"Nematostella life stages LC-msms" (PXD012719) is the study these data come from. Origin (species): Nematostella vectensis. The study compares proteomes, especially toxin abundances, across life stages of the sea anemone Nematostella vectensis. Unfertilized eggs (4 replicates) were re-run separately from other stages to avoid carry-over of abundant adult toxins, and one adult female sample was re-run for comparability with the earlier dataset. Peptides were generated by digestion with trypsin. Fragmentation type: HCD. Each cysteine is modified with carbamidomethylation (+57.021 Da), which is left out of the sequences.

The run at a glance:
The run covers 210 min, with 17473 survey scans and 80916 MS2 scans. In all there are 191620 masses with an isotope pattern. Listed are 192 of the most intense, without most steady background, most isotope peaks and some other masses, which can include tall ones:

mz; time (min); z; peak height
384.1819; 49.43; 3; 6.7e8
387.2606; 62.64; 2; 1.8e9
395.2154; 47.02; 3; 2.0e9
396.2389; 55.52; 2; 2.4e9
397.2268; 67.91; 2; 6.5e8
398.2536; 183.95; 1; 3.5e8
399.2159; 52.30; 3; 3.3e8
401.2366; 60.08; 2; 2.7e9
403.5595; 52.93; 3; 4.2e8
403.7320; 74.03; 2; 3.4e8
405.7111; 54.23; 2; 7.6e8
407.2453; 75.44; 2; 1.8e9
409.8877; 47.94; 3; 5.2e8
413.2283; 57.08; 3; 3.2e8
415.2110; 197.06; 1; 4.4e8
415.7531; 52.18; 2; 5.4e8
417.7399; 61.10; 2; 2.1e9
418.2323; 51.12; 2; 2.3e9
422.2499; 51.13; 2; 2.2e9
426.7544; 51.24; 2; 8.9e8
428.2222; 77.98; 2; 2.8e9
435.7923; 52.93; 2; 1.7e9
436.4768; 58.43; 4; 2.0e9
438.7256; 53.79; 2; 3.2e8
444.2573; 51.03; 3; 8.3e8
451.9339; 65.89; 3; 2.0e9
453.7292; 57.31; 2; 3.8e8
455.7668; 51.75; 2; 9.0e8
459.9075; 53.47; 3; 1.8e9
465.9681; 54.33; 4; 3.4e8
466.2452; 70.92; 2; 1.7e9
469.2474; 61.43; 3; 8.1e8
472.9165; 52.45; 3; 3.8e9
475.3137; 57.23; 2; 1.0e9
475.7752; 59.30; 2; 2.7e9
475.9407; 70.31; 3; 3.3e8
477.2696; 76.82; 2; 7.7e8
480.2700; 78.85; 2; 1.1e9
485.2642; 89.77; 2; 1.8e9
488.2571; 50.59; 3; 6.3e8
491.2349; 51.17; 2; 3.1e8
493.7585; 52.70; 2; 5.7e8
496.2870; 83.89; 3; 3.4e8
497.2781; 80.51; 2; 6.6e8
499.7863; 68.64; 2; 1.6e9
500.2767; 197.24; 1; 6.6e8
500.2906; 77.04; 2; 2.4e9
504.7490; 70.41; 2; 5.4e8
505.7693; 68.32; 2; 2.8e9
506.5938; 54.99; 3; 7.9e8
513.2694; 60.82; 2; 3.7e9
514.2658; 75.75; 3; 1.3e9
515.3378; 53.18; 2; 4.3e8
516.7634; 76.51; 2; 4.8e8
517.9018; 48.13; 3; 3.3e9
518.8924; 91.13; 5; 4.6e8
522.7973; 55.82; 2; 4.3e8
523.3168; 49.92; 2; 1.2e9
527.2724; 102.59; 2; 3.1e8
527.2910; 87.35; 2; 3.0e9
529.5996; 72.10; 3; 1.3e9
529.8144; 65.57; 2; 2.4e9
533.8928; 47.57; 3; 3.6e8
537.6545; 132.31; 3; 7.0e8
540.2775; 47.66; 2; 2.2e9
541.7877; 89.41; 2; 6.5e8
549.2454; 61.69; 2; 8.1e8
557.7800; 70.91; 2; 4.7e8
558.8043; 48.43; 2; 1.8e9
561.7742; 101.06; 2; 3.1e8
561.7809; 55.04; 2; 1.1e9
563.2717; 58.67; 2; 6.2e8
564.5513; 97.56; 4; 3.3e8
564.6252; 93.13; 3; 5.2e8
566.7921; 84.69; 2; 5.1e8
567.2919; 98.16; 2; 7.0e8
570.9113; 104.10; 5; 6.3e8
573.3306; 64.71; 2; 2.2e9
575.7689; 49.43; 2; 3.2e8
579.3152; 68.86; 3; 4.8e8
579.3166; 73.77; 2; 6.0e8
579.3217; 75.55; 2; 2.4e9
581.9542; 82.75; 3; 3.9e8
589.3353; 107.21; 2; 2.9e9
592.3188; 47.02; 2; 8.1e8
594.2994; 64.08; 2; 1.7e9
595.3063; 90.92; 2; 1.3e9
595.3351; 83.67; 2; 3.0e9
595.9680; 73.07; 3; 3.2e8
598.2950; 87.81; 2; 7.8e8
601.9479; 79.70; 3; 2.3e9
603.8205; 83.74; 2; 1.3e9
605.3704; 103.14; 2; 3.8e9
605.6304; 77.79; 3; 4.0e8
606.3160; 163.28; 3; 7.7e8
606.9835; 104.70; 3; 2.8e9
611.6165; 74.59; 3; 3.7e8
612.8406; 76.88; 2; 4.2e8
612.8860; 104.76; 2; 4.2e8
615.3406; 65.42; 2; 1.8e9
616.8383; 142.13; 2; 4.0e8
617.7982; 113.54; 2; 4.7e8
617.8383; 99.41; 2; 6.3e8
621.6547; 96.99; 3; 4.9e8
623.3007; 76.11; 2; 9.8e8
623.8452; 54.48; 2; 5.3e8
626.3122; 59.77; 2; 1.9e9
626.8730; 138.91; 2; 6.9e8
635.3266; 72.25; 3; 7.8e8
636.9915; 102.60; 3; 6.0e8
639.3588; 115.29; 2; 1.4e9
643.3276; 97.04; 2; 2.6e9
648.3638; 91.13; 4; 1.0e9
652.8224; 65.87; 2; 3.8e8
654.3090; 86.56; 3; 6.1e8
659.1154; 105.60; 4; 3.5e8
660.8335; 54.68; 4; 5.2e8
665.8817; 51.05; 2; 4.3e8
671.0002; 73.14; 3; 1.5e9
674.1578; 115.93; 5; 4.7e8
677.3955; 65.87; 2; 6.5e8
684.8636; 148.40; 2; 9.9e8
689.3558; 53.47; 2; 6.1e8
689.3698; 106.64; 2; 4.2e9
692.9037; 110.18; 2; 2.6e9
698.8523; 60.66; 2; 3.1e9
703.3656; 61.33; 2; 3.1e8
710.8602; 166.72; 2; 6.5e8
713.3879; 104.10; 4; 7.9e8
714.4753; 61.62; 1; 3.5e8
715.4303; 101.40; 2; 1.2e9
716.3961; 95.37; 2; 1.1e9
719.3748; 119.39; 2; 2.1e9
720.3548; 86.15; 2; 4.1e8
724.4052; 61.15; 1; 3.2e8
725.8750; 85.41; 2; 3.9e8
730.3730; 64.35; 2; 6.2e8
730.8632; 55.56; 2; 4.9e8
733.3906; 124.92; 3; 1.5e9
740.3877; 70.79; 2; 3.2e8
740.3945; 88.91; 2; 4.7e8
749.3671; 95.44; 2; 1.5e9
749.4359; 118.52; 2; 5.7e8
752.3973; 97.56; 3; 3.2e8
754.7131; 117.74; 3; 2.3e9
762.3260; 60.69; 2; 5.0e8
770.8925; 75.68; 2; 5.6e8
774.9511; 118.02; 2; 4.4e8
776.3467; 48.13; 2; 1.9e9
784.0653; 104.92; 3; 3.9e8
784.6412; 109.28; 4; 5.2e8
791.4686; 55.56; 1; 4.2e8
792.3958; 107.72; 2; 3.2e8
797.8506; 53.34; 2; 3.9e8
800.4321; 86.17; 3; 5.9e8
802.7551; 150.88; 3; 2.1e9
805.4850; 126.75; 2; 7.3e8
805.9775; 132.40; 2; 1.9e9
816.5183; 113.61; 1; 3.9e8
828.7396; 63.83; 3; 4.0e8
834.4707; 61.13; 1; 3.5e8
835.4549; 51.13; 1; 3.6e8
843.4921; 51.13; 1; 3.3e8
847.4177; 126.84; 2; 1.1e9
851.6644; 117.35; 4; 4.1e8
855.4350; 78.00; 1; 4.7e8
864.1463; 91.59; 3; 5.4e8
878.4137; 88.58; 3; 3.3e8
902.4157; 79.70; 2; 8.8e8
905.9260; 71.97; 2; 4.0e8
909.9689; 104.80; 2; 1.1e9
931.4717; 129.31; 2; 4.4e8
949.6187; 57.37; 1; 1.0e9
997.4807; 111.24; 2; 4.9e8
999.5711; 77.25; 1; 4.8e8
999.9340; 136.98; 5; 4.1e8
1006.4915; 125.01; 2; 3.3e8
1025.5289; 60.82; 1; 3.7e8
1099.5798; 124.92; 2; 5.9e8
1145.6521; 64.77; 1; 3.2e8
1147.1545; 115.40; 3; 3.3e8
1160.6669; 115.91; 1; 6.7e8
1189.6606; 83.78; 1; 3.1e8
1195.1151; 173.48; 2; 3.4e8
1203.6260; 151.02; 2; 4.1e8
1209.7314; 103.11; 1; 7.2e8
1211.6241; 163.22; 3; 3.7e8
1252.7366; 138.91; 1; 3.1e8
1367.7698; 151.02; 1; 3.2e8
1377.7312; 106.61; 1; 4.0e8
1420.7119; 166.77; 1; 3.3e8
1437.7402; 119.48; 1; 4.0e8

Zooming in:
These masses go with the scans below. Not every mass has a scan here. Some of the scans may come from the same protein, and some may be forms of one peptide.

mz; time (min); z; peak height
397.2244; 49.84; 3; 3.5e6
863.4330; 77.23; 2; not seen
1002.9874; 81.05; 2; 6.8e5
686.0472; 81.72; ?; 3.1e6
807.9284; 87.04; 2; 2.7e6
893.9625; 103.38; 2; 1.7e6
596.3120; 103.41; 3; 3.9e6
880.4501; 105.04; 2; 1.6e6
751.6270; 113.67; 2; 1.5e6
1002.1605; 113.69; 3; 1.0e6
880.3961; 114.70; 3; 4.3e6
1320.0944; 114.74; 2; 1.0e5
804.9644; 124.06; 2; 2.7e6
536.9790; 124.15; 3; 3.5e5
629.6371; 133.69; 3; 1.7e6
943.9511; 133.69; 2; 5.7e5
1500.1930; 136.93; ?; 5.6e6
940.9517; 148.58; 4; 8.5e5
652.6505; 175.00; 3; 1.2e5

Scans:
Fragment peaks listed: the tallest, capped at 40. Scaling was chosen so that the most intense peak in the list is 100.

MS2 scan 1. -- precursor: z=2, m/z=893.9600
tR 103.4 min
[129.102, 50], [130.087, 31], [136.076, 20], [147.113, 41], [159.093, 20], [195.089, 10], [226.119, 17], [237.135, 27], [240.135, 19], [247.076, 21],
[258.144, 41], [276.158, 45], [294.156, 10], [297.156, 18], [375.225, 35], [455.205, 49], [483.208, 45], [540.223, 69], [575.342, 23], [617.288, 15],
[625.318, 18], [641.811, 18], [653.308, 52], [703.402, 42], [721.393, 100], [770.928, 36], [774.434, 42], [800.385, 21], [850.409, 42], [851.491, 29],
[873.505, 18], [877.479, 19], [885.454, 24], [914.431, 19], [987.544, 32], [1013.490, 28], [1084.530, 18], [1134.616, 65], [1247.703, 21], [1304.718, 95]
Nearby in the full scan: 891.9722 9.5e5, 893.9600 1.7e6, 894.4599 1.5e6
Identified fragments: 721.393: y_14++; 1304.718: y_13+; 540.223: b_5+; 1134.616: y_11+; 653.308: b_6+; 129.102: y_1-H2O+; 455.205: a_4+; 276.158: y_2+; 483.208: b_4+; 774.434: y_8+; 703.402: y_7+; 147.113: y_1+; 258.144: y_2-H2O+; 770.928: y_15++; 375.225: y_3+; 987.544: y_10+; 130.087: y_1-NH3+; 1013.490: b_9+; 237.135: int. VH; 885.454: precursor-NH3++; 575.342: y_5+; 800.385: b_7+; 1247.703: y_12+; 247.076: b_2+; 914.431: b_8+; 625.318: a_6+; 1084.530: b_10+; 873.505: y_9+; 294.156: int. VHG; 195.089: int. HG
Call: MDVHGIFNVAGASLVEK [99%]

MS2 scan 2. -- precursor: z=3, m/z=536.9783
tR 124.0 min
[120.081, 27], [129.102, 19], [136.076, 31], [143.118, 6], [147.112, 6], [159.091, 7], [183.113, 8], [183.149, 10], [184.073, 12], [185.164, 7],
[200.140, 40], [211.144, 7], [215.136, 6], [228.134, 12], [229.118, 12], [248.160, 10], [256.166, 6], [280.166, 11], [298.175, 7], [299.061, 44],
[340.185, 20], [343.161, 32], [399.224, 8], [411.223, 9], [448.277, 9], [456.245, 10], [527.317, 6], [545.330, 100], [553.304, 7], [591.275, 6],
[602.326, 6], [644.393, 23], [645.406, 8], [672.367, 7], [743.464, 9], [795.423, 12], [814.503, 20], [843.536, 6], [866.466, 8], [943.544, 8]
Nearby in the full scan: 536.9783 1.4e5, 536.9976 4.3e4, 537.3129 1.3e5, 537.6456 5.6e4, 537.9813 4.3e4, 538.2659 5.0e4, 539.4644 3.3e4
Identified fragments: 545.330: y_5+; 200.140: a_2+; 343.161: b_3+; 644.393: y_6+; 340.185: int. PIE; 814.503: y_8+; 129.102: y_1-H2O+; 229.118: int. ID; 228.134: b_2+; 795.423: b_7+; 280.166: int. PSL-H2O; 248.160: y_2+; 456.245: b_4+; 183.149: int. LP-CO; 411.223: int. PIEA; 743.464: y_7+; 448.277: y_4+; 399.224: int. EAVV; 866.466: b_8+; 943.544: y_9+; 211.144: int. LP; 298.175: int. PSL; 147.112: y_1+; 527.317: y_5-H2O+
Call: NIDLPIEAVVPSLTK [99%]

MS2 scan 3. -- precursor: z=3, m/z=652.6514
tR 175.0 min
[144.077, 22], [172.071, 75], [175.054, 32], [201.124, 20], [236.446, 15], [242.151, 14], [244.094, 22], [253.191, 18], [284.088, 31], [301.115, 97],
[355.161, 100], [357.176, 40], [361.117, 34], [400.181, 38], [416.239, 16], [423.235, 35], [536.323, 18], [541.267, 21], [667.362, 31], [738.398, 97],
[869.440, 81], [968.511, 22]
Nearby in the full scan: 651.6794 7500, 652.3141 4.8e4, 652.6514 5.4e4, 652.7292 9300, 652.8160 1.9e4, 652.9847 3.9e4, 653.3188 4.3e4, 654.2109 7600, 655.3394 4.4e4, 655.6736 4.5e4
Identified fragments: 355.161: int. PEQ; 301.115: b_2+; 738.398: y_6+; 869.440: y_7+; 172.071: b_1+; 357.176: int. EQV; 400.181: b_3+; 423.235: y_3+; 284.088: b_2-NH3+; 667.362: y_5+; 144.077: a_1+; 968.511: y_8+; 536.323: y_4+
Call: [+43.0058]-QEVFSPEQVMAMLFTR [90%]

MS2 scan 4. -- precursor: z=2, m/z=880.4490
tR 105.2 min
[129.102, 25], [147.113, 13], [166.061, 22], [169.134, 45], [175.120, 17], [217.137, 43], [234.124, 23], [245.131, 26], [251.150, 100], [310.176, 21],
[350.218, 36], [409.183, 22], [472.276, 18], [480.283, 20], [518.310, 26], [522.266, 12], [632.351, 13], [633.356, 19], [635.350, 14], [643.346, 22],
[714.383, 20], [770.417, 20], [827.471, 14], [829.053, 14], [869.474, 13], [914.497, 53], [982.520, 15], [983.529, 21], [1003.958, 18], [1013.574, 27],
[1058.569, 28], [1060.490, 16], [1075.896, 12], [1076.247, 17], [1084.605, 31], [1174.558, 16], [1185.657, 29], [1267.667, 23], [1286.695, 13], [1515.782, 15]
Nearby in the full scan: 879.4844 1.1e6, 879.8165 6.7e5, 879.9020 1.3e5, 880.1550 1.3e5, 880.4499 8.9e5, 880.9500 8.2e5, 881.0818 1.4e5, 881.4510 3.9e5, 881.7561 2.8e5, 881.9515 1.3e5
Identified fragments: 914.497: y_8+; 217.137: a_2+; 1084.605: y_10+; 1185.657: y_11+; 1013.574: y_9+; 245.131: b_2+; 129.102: y_1-H2O+; 643.346: y_5+; 310.176: y_2+; 480.283: y_4+; 714.383: y_6+; 1515.782: y_14+; 827.471: y_7+; 635.350: y_12-NH3++; 1286.695: y_12+; 147.113: y_1+
Call: LMNDTTAVSLAYGIYK [99%]

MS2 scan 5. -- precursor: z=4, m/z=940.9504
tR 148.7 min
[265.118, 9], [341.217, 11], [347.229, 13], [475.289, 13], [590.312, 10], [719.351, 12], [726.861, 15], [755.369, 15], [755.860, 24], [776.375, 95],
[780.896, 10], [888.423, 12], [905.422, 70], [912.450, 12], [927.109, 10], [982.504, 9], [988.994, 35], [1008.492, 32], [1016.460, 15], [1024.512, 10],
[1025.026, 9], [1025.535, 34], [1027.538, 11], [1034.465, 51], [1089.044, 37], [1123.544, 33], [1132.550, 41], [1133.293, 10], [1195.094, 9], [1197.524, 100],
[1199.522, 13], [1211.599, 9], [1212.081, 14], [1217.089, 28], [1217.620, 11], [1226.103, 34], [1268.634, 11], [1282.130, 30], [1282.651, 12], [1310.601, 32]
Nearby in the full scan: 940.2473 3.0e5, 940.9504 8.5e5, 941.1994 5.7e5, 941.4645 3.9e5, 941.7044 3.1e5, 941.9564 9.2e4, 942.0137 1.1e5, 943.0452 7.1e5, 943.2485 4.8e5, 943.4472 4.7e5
Identified fragments: 1197.524: y_10+; 776.375: y_7+; 905.422: y_8+; 1034.465: y_9+; 1132.550: b_19++; 1089.044: b_18++; 988.994: b_16++; 1123.544: b_19-H2O++; 1310.601: y_11+; 1282.130: b_21++; 1217.089: b_20-NH3++; 755.369: b_19+++; 1016.460: y_9-H2O+; 347.229: y_3+; 475.289: y_4+; 719.351: y_6+; 1024.512: b_17++; 590.312: y_5+
Call: FIEEQDRDKFVLLLDDAESWIYEEGEDQSIK with an M+1 precursor [90%]

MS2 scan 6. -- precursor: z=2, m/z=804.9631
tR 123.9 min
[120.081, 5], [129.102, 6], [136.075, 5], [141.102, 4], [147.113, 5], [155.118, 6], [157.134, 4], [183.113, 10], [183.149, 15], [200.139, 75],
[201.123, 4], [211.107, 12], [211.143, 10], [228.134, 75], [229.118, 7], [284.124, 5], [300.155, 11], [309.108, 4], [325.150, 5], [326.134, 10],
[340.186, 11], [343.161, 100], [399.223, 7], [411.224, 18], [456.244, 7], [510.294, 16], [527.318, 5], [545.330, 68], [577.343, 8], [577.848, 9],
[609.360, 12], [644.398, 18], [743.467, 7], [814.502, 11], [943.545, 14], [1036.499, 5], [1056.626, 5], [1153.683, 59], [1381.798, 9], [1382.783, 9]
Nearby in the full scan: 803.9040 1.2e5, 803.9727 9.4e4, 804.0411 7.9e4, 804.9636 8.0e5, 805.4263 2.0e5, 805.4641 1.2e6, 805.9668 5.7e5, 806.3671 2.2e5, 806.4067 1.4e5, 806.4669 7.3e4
The same neutral mass as scan 2, at another charge and at about the same time. Recurring here: scan 2's b_3+, b_4+, y_1+, y_5+, y_6+, y_7+, y_8+ and y_9+.
Identified fragments: 343.161: b_3+; 228.134: b_2+; 200.139: a_2+; 545.330: y_5+; 1153.683: y_11+; 644.398: y_6+; 411.224: int. PIEA; 510.294: int. PIEAV; 183.149: int. LP-CO; 943.545: y_9+; 609.360: int. PIEAVV; 211.107: b_2-NH3+; 814.502: y_8+; 300.155: int. EAV; 340.186: int. PIE; 326.134: b_3-NH3+; 183.113: int. SL-H2O; 211.143: int. LP; 1381.798: y_13+; 577.848: y_11++ M+1; 577.343: y_11++; 743.467: y_7+; 399.223: int. EAVV; 229.118: int. ID; 456.244: b_4+; 129.102: y_1-H2O+; 325.150: b_3-H2O+; 527.318: y_5-H2O+; 147.113: y_1+; 1056.626: y_10+; 201.123: int. SL
Call: NIDLPIEAVVPSLTK [99%]

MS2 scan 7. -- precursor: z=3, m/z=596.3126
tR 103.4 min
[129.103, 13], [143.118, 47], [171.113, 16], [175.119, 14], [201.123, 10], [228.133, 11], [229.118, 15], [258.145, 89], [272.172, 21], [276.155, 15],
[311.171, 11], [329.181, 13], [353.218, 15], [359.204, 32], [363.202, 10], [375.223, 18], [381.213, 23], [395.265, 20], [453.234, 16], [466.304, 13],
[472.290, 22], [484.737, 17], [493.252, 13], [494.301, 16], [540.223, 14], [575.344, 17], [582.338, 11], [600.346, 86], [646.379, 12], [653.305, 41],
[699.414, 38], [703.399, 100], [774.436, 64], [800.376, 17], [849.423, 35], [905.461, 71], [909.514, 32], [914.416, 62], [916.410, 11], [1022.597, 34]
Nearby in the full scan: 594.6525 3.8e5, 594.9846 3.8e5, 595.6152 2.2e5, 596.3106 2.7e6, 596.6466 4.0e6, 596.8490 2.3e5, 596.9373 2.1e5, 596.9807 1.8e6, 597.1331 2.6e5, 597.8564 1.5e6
Same neutral mass as scan 1, at another charge and at about the same time. Recurring here: scan 1's b_6+, b_7+, b_8+, y_2+, y_3+, y_5+, y_7+ and y_8+.
Identified fragments: 703.399: y_7+; 258.145: y_2-H2O+; 774.436: y_8+; 914.416: b_8+; 653.305: b_6+; 375.223: y_3+; 800.376: b_7+; 575.344: y_5+; 276.155: y_2+; 540.223: b_5+; 329.181: int. GASL; 129.103: y_1-H2O+; 646.379: y_6+; 228.133: int. VAG
Call: MDVHGIFNVAGASLVEK [99%]

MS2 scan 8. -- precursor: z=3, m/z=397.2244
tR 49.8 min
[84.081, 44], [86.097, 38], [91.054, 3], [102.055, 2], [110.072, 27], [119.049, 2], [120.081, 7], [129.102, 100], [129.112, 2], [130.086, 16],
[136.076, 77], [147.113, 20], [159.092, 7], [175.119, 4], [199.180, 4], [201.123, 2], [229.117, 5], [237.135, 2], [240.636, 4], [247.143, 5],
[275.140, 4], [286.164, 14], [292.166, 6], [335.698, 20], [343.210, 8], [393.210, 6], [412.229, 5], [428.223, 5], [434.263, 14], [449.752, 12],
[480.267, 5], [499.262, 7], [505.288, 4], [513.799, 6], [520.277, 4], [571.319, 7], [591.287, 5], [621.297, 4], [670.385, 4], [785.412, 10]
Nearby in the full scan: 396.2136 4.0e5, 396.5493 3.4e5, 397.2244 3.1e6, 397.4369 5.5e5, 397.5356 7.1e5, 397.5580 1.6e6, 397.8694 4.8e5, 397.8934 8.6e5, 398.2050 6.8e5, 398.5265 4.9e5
Identified fragments: 129.102: y_1-H2O+; 136.076: imm Y; 84.081: imm K-NH3; 86.097: imm L/I; 110.072: imm H; 335.698: y_6++; 147.113: y_1+; 130.086: y_1-NH3+; 434.263: y_4+; 286.164: y_5++; 449.752: y_8++; 785.412: y_7+; 571.319: y_5+; 513.799: y_9++; 292.166: b_2+; 393.210: y_7++; 229.117: int. ID; 670.385: y_6+; 520.277: b_4+; 275.140: b_2-NH3+; 505.288: y_9-NH3++; 237.135: int. VH; 201.123: int. SI
Call: YKIDVHSSIK [99%]

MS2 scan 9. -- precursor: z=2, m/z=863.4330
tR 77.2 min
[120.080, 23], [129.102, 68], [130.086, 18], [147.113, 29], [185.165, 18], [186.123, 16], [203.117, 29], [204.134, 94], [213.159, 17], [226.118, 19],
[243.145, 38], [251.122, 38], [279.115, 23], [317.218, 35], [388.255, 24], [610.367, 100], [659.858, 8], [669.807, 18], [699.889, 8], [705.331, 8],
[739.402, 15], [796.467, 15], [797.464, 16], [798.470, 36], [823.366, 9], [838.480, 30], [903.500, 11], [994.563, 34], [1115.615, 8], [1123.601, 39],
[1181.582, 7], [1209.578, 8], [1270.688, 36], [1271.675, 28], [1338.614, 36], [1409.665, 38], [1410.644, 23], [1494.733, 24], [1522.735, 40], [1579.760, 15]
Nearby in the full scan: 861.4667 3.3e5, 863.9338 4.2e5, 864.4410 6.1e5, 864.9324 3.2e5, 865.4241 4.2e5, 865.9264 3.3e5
Identified fragments: 204.134: y_2+; 129.102: y_1-H2O+; 1522.735: b_14+; 1409.665: b_13+; 251.122: a_2+; 1338.614: b_12+; 317.218: y_3+; 147.113: y_1+; 1494.733: a_14+; 388.255: y_4+; 120.080: imm F; 279.115: b_2+; 130.086: y_1-NH3+; 669.807: b_12++; 186.123: y_2-H2O+; 1579.760: b_15+; 903.500: y_9+; 823.366: b_7+; 1209.578: b_11+; 659.858: y_13++; 705.331: b_13++; 1181.582: a_11+
Call: FMESTARPAAFEALGK [99%]

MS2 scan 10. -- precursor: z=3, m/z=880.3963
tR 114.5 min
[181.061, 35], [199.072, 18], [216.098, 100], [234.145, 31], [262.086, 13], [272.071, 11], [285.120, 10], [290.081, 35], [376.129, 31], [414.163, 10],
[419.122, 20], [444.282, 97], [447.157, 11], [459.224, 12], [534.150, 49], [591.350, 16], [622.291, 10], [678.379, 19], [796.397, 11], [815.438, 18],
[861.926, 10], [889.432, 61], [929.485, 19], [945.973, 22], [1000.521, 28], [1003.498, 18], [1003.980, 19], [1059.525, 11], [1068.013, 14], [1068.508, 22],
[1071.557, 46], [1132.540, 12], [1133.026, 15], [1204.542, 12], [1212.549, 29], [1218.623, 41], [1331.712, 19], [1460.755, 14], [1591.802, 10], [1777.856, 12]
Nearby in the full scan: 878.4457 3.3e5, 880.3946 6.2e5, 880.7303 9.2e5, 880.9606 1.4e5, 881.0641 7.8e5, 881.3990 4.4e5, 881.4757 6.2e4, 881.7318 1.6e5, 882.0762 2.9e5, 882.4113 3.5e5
Identified fragments: 216.098: b_2+; 444.282: y_4+; 889.432: y_16++; 534.150: int. CEED; 1071.557: y_10+; 1218.623: y_11+; 290.081: int. CE; 376.129: b_3+; 234.145: y_2+; 1212.549: y_21++; 1000.521: y_9+; 945.973: y_17++; 1068.508: y_19++ M+1; 419.122: int. CEE; 1331.712: y_12+; 678.379: y_6+; 929.485: y_8+; 815.438: y_7+; 199.072: b_2-NH3+; 591.350: y_5+; 1460.755: y_13+; 1068.013: y_19++; 262.086: int. CE-CO; 1777.856: y_16+; 1132.540: y_20++; 447.157: int. GEME; 272.071: int. CE-H2O; 796.397: y_14++; 1591.802: y_14+
Call: SQCEEDIGEMELFAANHSFPLSK [99%]

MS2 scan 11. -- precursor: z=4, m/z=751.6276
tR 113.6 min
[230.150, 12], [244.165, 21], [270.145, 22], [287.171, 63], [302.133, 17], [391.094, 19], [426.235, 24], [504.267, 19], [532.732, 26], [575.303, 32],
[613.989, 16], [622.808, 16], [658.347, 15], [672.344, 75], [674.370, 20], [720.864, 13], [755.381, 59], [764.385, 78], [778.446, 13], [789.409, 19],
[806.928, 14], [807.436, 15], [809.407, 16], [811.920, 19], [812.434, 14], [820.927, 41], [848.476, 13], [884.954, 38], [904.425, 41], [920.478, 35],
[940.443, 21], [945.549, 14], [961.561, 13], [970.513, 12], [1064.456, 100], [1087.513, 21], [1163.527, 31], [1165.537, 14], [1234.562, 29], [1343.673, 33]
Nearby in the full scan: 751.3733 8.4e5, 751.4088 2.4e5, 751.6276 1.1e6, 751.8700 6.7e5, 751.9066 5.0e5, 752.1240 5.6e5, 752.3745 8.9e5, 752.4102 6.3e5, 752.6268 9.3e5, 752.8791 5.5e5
Identified fragments: 1064.456: y_9+; 764.385: b_14++; 672.344: b_12++; 755.381: b_14-H2O++; 820.927: b_15++; 904.425: y_8+; 884.954: b_16++; 920.478: b_17++; 1343.673: b_12+; 575.303: y_5+; 1163.527: y_10+; 1234.562: y_11+; 532.732: y_9++; 426.235: int. PSIQ; 674.370: y_6+; 811.920: b_15-H2O++; 391.094: int. CDD; 789.409: y_7+; 504.267: y_4+; 622.808: b_11++; 613.989: b_17+++; 720.864: b_13++; 230.150: b_2+
Call: TKADLDSLRDEVPSIQAVCDDVADIEK with an M+1 precursor [90%]

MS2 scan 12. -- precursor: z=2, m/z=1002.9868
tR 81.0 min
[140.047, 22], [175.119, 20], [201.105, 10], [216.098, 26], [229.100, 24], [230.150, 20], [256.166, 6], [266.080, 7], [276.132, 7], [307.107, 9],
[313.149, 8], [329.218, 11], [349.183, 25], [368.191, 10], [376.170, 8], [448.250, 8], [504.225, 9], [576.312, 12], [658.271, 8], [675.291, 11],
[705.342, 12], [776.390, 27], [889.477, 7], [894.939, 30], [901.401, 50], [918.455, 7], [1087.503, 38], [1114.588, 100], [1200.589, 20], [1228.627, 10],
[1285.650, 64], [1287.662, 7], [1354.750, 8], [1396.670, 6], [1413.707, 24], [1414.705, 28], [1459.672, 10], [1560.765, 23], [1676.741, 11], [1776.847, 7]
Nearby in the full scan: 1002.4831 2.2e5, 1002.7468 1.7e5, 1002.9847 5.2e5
Identified fragments: 901.401: y_7+; 1087.503: y_9+; 1200.589: y_10+; 175.119: y_1+; 230.150: b_2+; 329.218: b_3+; 1459.672: y_12+; 1287.662: b_12+
Call: TKVTDCVISVPSYYTDR with an M+1 precursor [98%]
Probable co-eluting peptide: TNPMFQGNPQLAEQVSSR [z=2] - 216.098: b_2+; 313.149: b_3+; 349.183: y_3+; 448.250: y_4+; 576.312: y_5+; 776.390: y_7+; 889.477: y_8+; 1114.588: y_10+; 1228.627: y_11+; 1285.650: y_12+; 1413.707: y_13+

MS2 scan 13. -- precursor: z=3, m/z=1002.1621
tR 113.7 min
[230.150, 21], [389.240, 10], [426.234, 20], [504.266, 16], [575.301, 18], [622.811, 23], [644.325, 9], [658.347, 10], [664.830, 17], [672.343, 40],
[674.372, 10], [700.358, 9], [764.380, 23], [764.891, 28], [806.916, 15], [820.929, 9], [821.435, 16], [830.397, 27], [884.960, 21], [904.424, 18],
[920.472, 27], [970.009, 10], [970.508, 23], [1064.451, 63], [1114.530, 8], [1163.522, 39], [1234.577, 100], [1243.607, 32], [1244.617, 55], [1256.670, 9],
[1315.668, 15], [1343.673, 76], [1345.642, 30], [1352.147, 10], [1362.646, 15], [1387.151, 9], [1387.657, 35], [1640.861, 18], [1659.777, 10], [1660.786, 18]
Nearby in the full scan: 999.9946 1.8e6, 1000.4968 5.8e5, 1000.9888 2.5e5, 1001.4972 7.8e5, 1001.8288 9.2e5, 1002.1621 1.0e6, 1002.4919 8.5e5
Identified fragments: 1234.577: y_11+; 1343.673: b_12+; 1064.451: y_9+; 1244.617: b_11+; 672.343: b_12++; 1163.522: y_10+; 1387.657: y_25++ M+1; 920.472: b_17++; 830.397: y_15++; 970.508: b_18++ M+1; 622.811: b_11++; 764.380: b_14++; 884.960: b_16++; 230.150: b_2+; 426.234: int. PSIQ; 575.301: y_5+; 1640.861: b_15+; 1660.786: y_15+ M+1; 904.424: y_8+; 504.266: y_4+; 821.435: b_15++ M+1; 1362.646: y_12+; 970.009: b_18++; 674.372: y_6+; 1659.777: y_15+; 389.240: y_3+; 820.929: b_15++; 1387.151: y_25++; 644.325: b_6+
Call: TKADLDSLRDEVPSIQAVCDDVADIEK with an M+2 precursor [99%]

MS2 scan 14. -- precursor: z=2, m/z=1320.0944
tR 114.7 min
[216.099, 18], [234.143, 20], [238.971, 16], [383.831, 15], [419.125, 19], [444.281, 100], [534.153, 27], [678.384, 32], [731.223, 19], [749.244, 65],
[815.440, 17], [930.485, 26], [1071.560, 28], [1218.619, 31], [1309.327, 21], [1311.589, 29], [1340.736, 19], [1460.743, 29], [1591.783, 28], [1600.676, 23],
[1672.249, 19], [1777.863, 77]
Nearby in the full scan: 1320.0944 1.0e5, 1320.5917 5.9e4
The same neutral mass as scan 10, in a different charge state and at about the same time. Recurring here: scan 10's y_4+, y_6+, y_7+, y_10+, y_11+, y_13+, y_14+ and y_16+.
Identified fragments: 444.281: y_4+; 1777.863: y_16+; 749.244: b_6+; 678.384: y_6+; 1218.619: y_11+; 1460.743: y_13+; 1311.589: precursor-NH3++; 1591.783: y_14+; 1071.560: y_10+; 534.153: int. CEED; 234.143: y_2+; 731.223: b_6-H2O+; 419.125: int. CEE; 216.099: b_2+; 815.440: y_7+
Call: SQCEEDIGEMELFAANHSFPLSK [99%]

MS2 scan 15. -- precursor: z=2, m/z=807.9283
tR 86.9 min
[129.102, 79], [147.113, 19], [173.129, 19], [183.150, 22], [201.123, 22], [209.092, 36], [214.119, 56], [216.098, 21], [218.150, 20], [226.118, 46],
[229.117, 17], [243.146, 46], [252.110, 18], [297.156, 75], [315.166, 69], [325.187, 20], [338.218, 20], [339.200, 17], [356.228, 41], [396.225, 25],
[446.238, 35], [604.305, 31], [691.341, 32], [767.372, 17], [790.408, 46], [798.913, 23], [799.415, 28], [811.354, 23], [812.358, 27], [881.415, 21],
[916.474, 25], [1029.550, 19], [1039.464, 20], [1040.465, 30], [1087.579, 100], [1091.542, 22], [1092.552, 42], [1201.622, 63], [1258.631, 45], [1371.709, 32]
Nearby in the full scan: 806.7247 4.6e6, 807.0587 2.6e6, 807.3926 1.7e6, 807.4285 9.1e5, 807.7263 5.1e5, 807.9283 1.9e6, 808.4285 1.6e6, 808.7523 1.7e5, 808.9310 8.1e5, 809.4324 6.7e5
Identified fragments: 1087.579: y_10+; 129.102: y_1-H2O+; 297.156: b_3-H2O+; 315.166: b_3+; 1201.622: y_11+; 214.119: b_2+; 790.408: y_7+; 691.341: y_6+; 799.415: precursor-NH3++; 396.225: b_4-H2O+; 201.123: y_2-NH3+; 216.098: int. NT; 218.150: y_2+; 147.113: y_1+
Call: VNTVNPTVVWTDAAK [99%]

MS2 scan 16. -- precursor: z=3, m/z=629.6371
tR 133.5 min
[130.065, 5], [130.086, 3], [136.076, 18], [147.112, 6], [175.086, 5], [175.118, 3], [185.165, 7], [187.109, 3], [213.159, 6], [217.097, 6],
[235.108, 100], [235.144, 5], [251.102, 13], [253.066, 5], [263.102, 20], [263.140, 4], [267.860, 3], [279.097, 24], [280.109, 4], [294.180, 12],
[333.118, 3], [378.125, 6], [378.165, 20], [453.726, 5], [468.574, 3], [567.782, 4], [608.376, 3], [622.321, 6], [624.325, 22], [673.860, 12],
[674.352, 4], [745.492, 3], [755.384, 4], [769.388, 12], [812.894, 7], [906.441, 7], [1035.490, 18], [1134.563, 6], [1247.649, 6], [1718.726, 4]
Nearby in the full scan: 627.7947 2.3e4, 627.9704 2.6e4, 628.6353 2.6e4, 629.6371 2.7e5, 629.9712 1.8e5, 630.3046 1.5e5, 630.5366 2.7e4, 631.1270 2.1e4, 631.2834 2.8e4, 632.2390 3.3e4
Identified fragments: 235.108: a_2+; 279.097: int. DY; 624.325: y_10++; 378.165: int. DYV; 263.102: b_2+; 136.076: imm Y; 1035.490: y_8+; 251.102: int. DY-CO; 673.860: y_11++; 294.180: y_2+; 769.388: y_6+; 812.894: y_13++; 906.441: y_7+; 185.165: int. VL-CO; 1247.649: y_10+; 622.321: y_5+; 147.112: y_1+; 378.125: b_3+; 1134.563: y_9+; 213.159: int. VL; 453.726: y_7++; 235.144: int. YV-CO; 567.782: y_9++; 263.140: int. YV; 755.384: y_12++; 130.086: y_1-NH3+
Call: DFDYVLVEHFAQEFK [99%]

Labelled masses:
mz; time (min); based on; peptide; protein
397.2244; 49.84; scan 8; YKIDVHSSIK; Uncharacterized protein (A7RFJ9)
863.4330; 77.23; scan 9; FMESTARPAAFEALGK; Uncharacterized protein (A7RFJ9)
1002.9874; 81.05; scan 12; TKVTDCVISVPSYYTDR with an M+1 precursor; Uncharacterized protein (A7RFJ9)
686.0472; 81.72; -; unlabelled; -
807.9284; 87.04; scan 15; VNTVNPTVVWTDAAK; L-xylulose reductase (A7S0F0)
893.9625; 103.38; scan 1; MDVHGIFNVAGASLVEK; Uncharacterized protein (A7RFJ9)
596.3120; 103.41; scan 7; MDVHGIFNVAGASLVEK; Uncharacterized protein (A7RFJ9)
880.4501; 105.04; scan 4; LMNDTTAVSLAYGIYK; Uncharacterized protein (A7RFJ9)
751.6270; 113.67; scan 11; TKADLDSLRDEVPSIQAVCDDVADIEK with an M+1 precursor; L-xylulose reductase (A7S0F0)
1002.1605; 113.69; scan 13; TKADLDSLRDEVPSIQAVCDDVADIEK with an M+2 precursor; L-xylulose reductase (A7S0F0)
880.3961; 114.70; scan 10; SQCEEDIGEMELFAANHSFPLSK; Uncharacterized protein (A7RFJ9)
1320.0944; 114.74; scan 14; SQCEEDIGEMELFAANHSFPLSK; Uncharacterized protein (A7RFJ9)
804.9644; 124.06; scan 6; NIDLPIEAVVPSLTK; Uncharacterized protein (A7RFJ9)
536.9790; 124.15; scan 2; NIDLPIEAVVPSLTK; Uncharacterized protein (A7RFJ9)
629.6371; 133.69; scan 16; DFDYVLVEHFAQEFK; Uncharacterized protein (A7RFJ9)
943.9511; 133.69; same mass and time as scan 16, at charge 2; DFDYVLVEHFAQEFK; Uncharacterized protein (A7RFJ9)
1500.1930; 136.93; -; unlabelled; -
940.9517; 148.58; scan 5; FIEEQDRDKFVLLLDDAESWIYEEGEDQSIK with an M+1 precursor; Uncharacterized protein (A7RFJ9)
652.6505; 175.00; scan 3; [+43.0058]-QEVFSPEQVMAMLFTR; Uncharacterized protein (A7RFJ9)

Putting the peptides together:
- Scans 1, 2, 3, 4, 5, 6, 7, 8, 9, 10, 12, 14 and 16: 10 peptides of Uncharacterized protein (NEMVEDRAFT_v1g233881, A7RFJ9). These scans cover residues 109-124, 135-151, 170-185, 233-247, 250-259, 406-428, 482-498, 582-596, 644-674 and 694-709 of its 843 residues.
- Scans 11, 13 and 15: 2 peptides of L-xylulose reductase (NEMVEDRAFT_v1g23923, A7S0F0). These scans cover residues 40-66 and 174-188 of its 210 residues.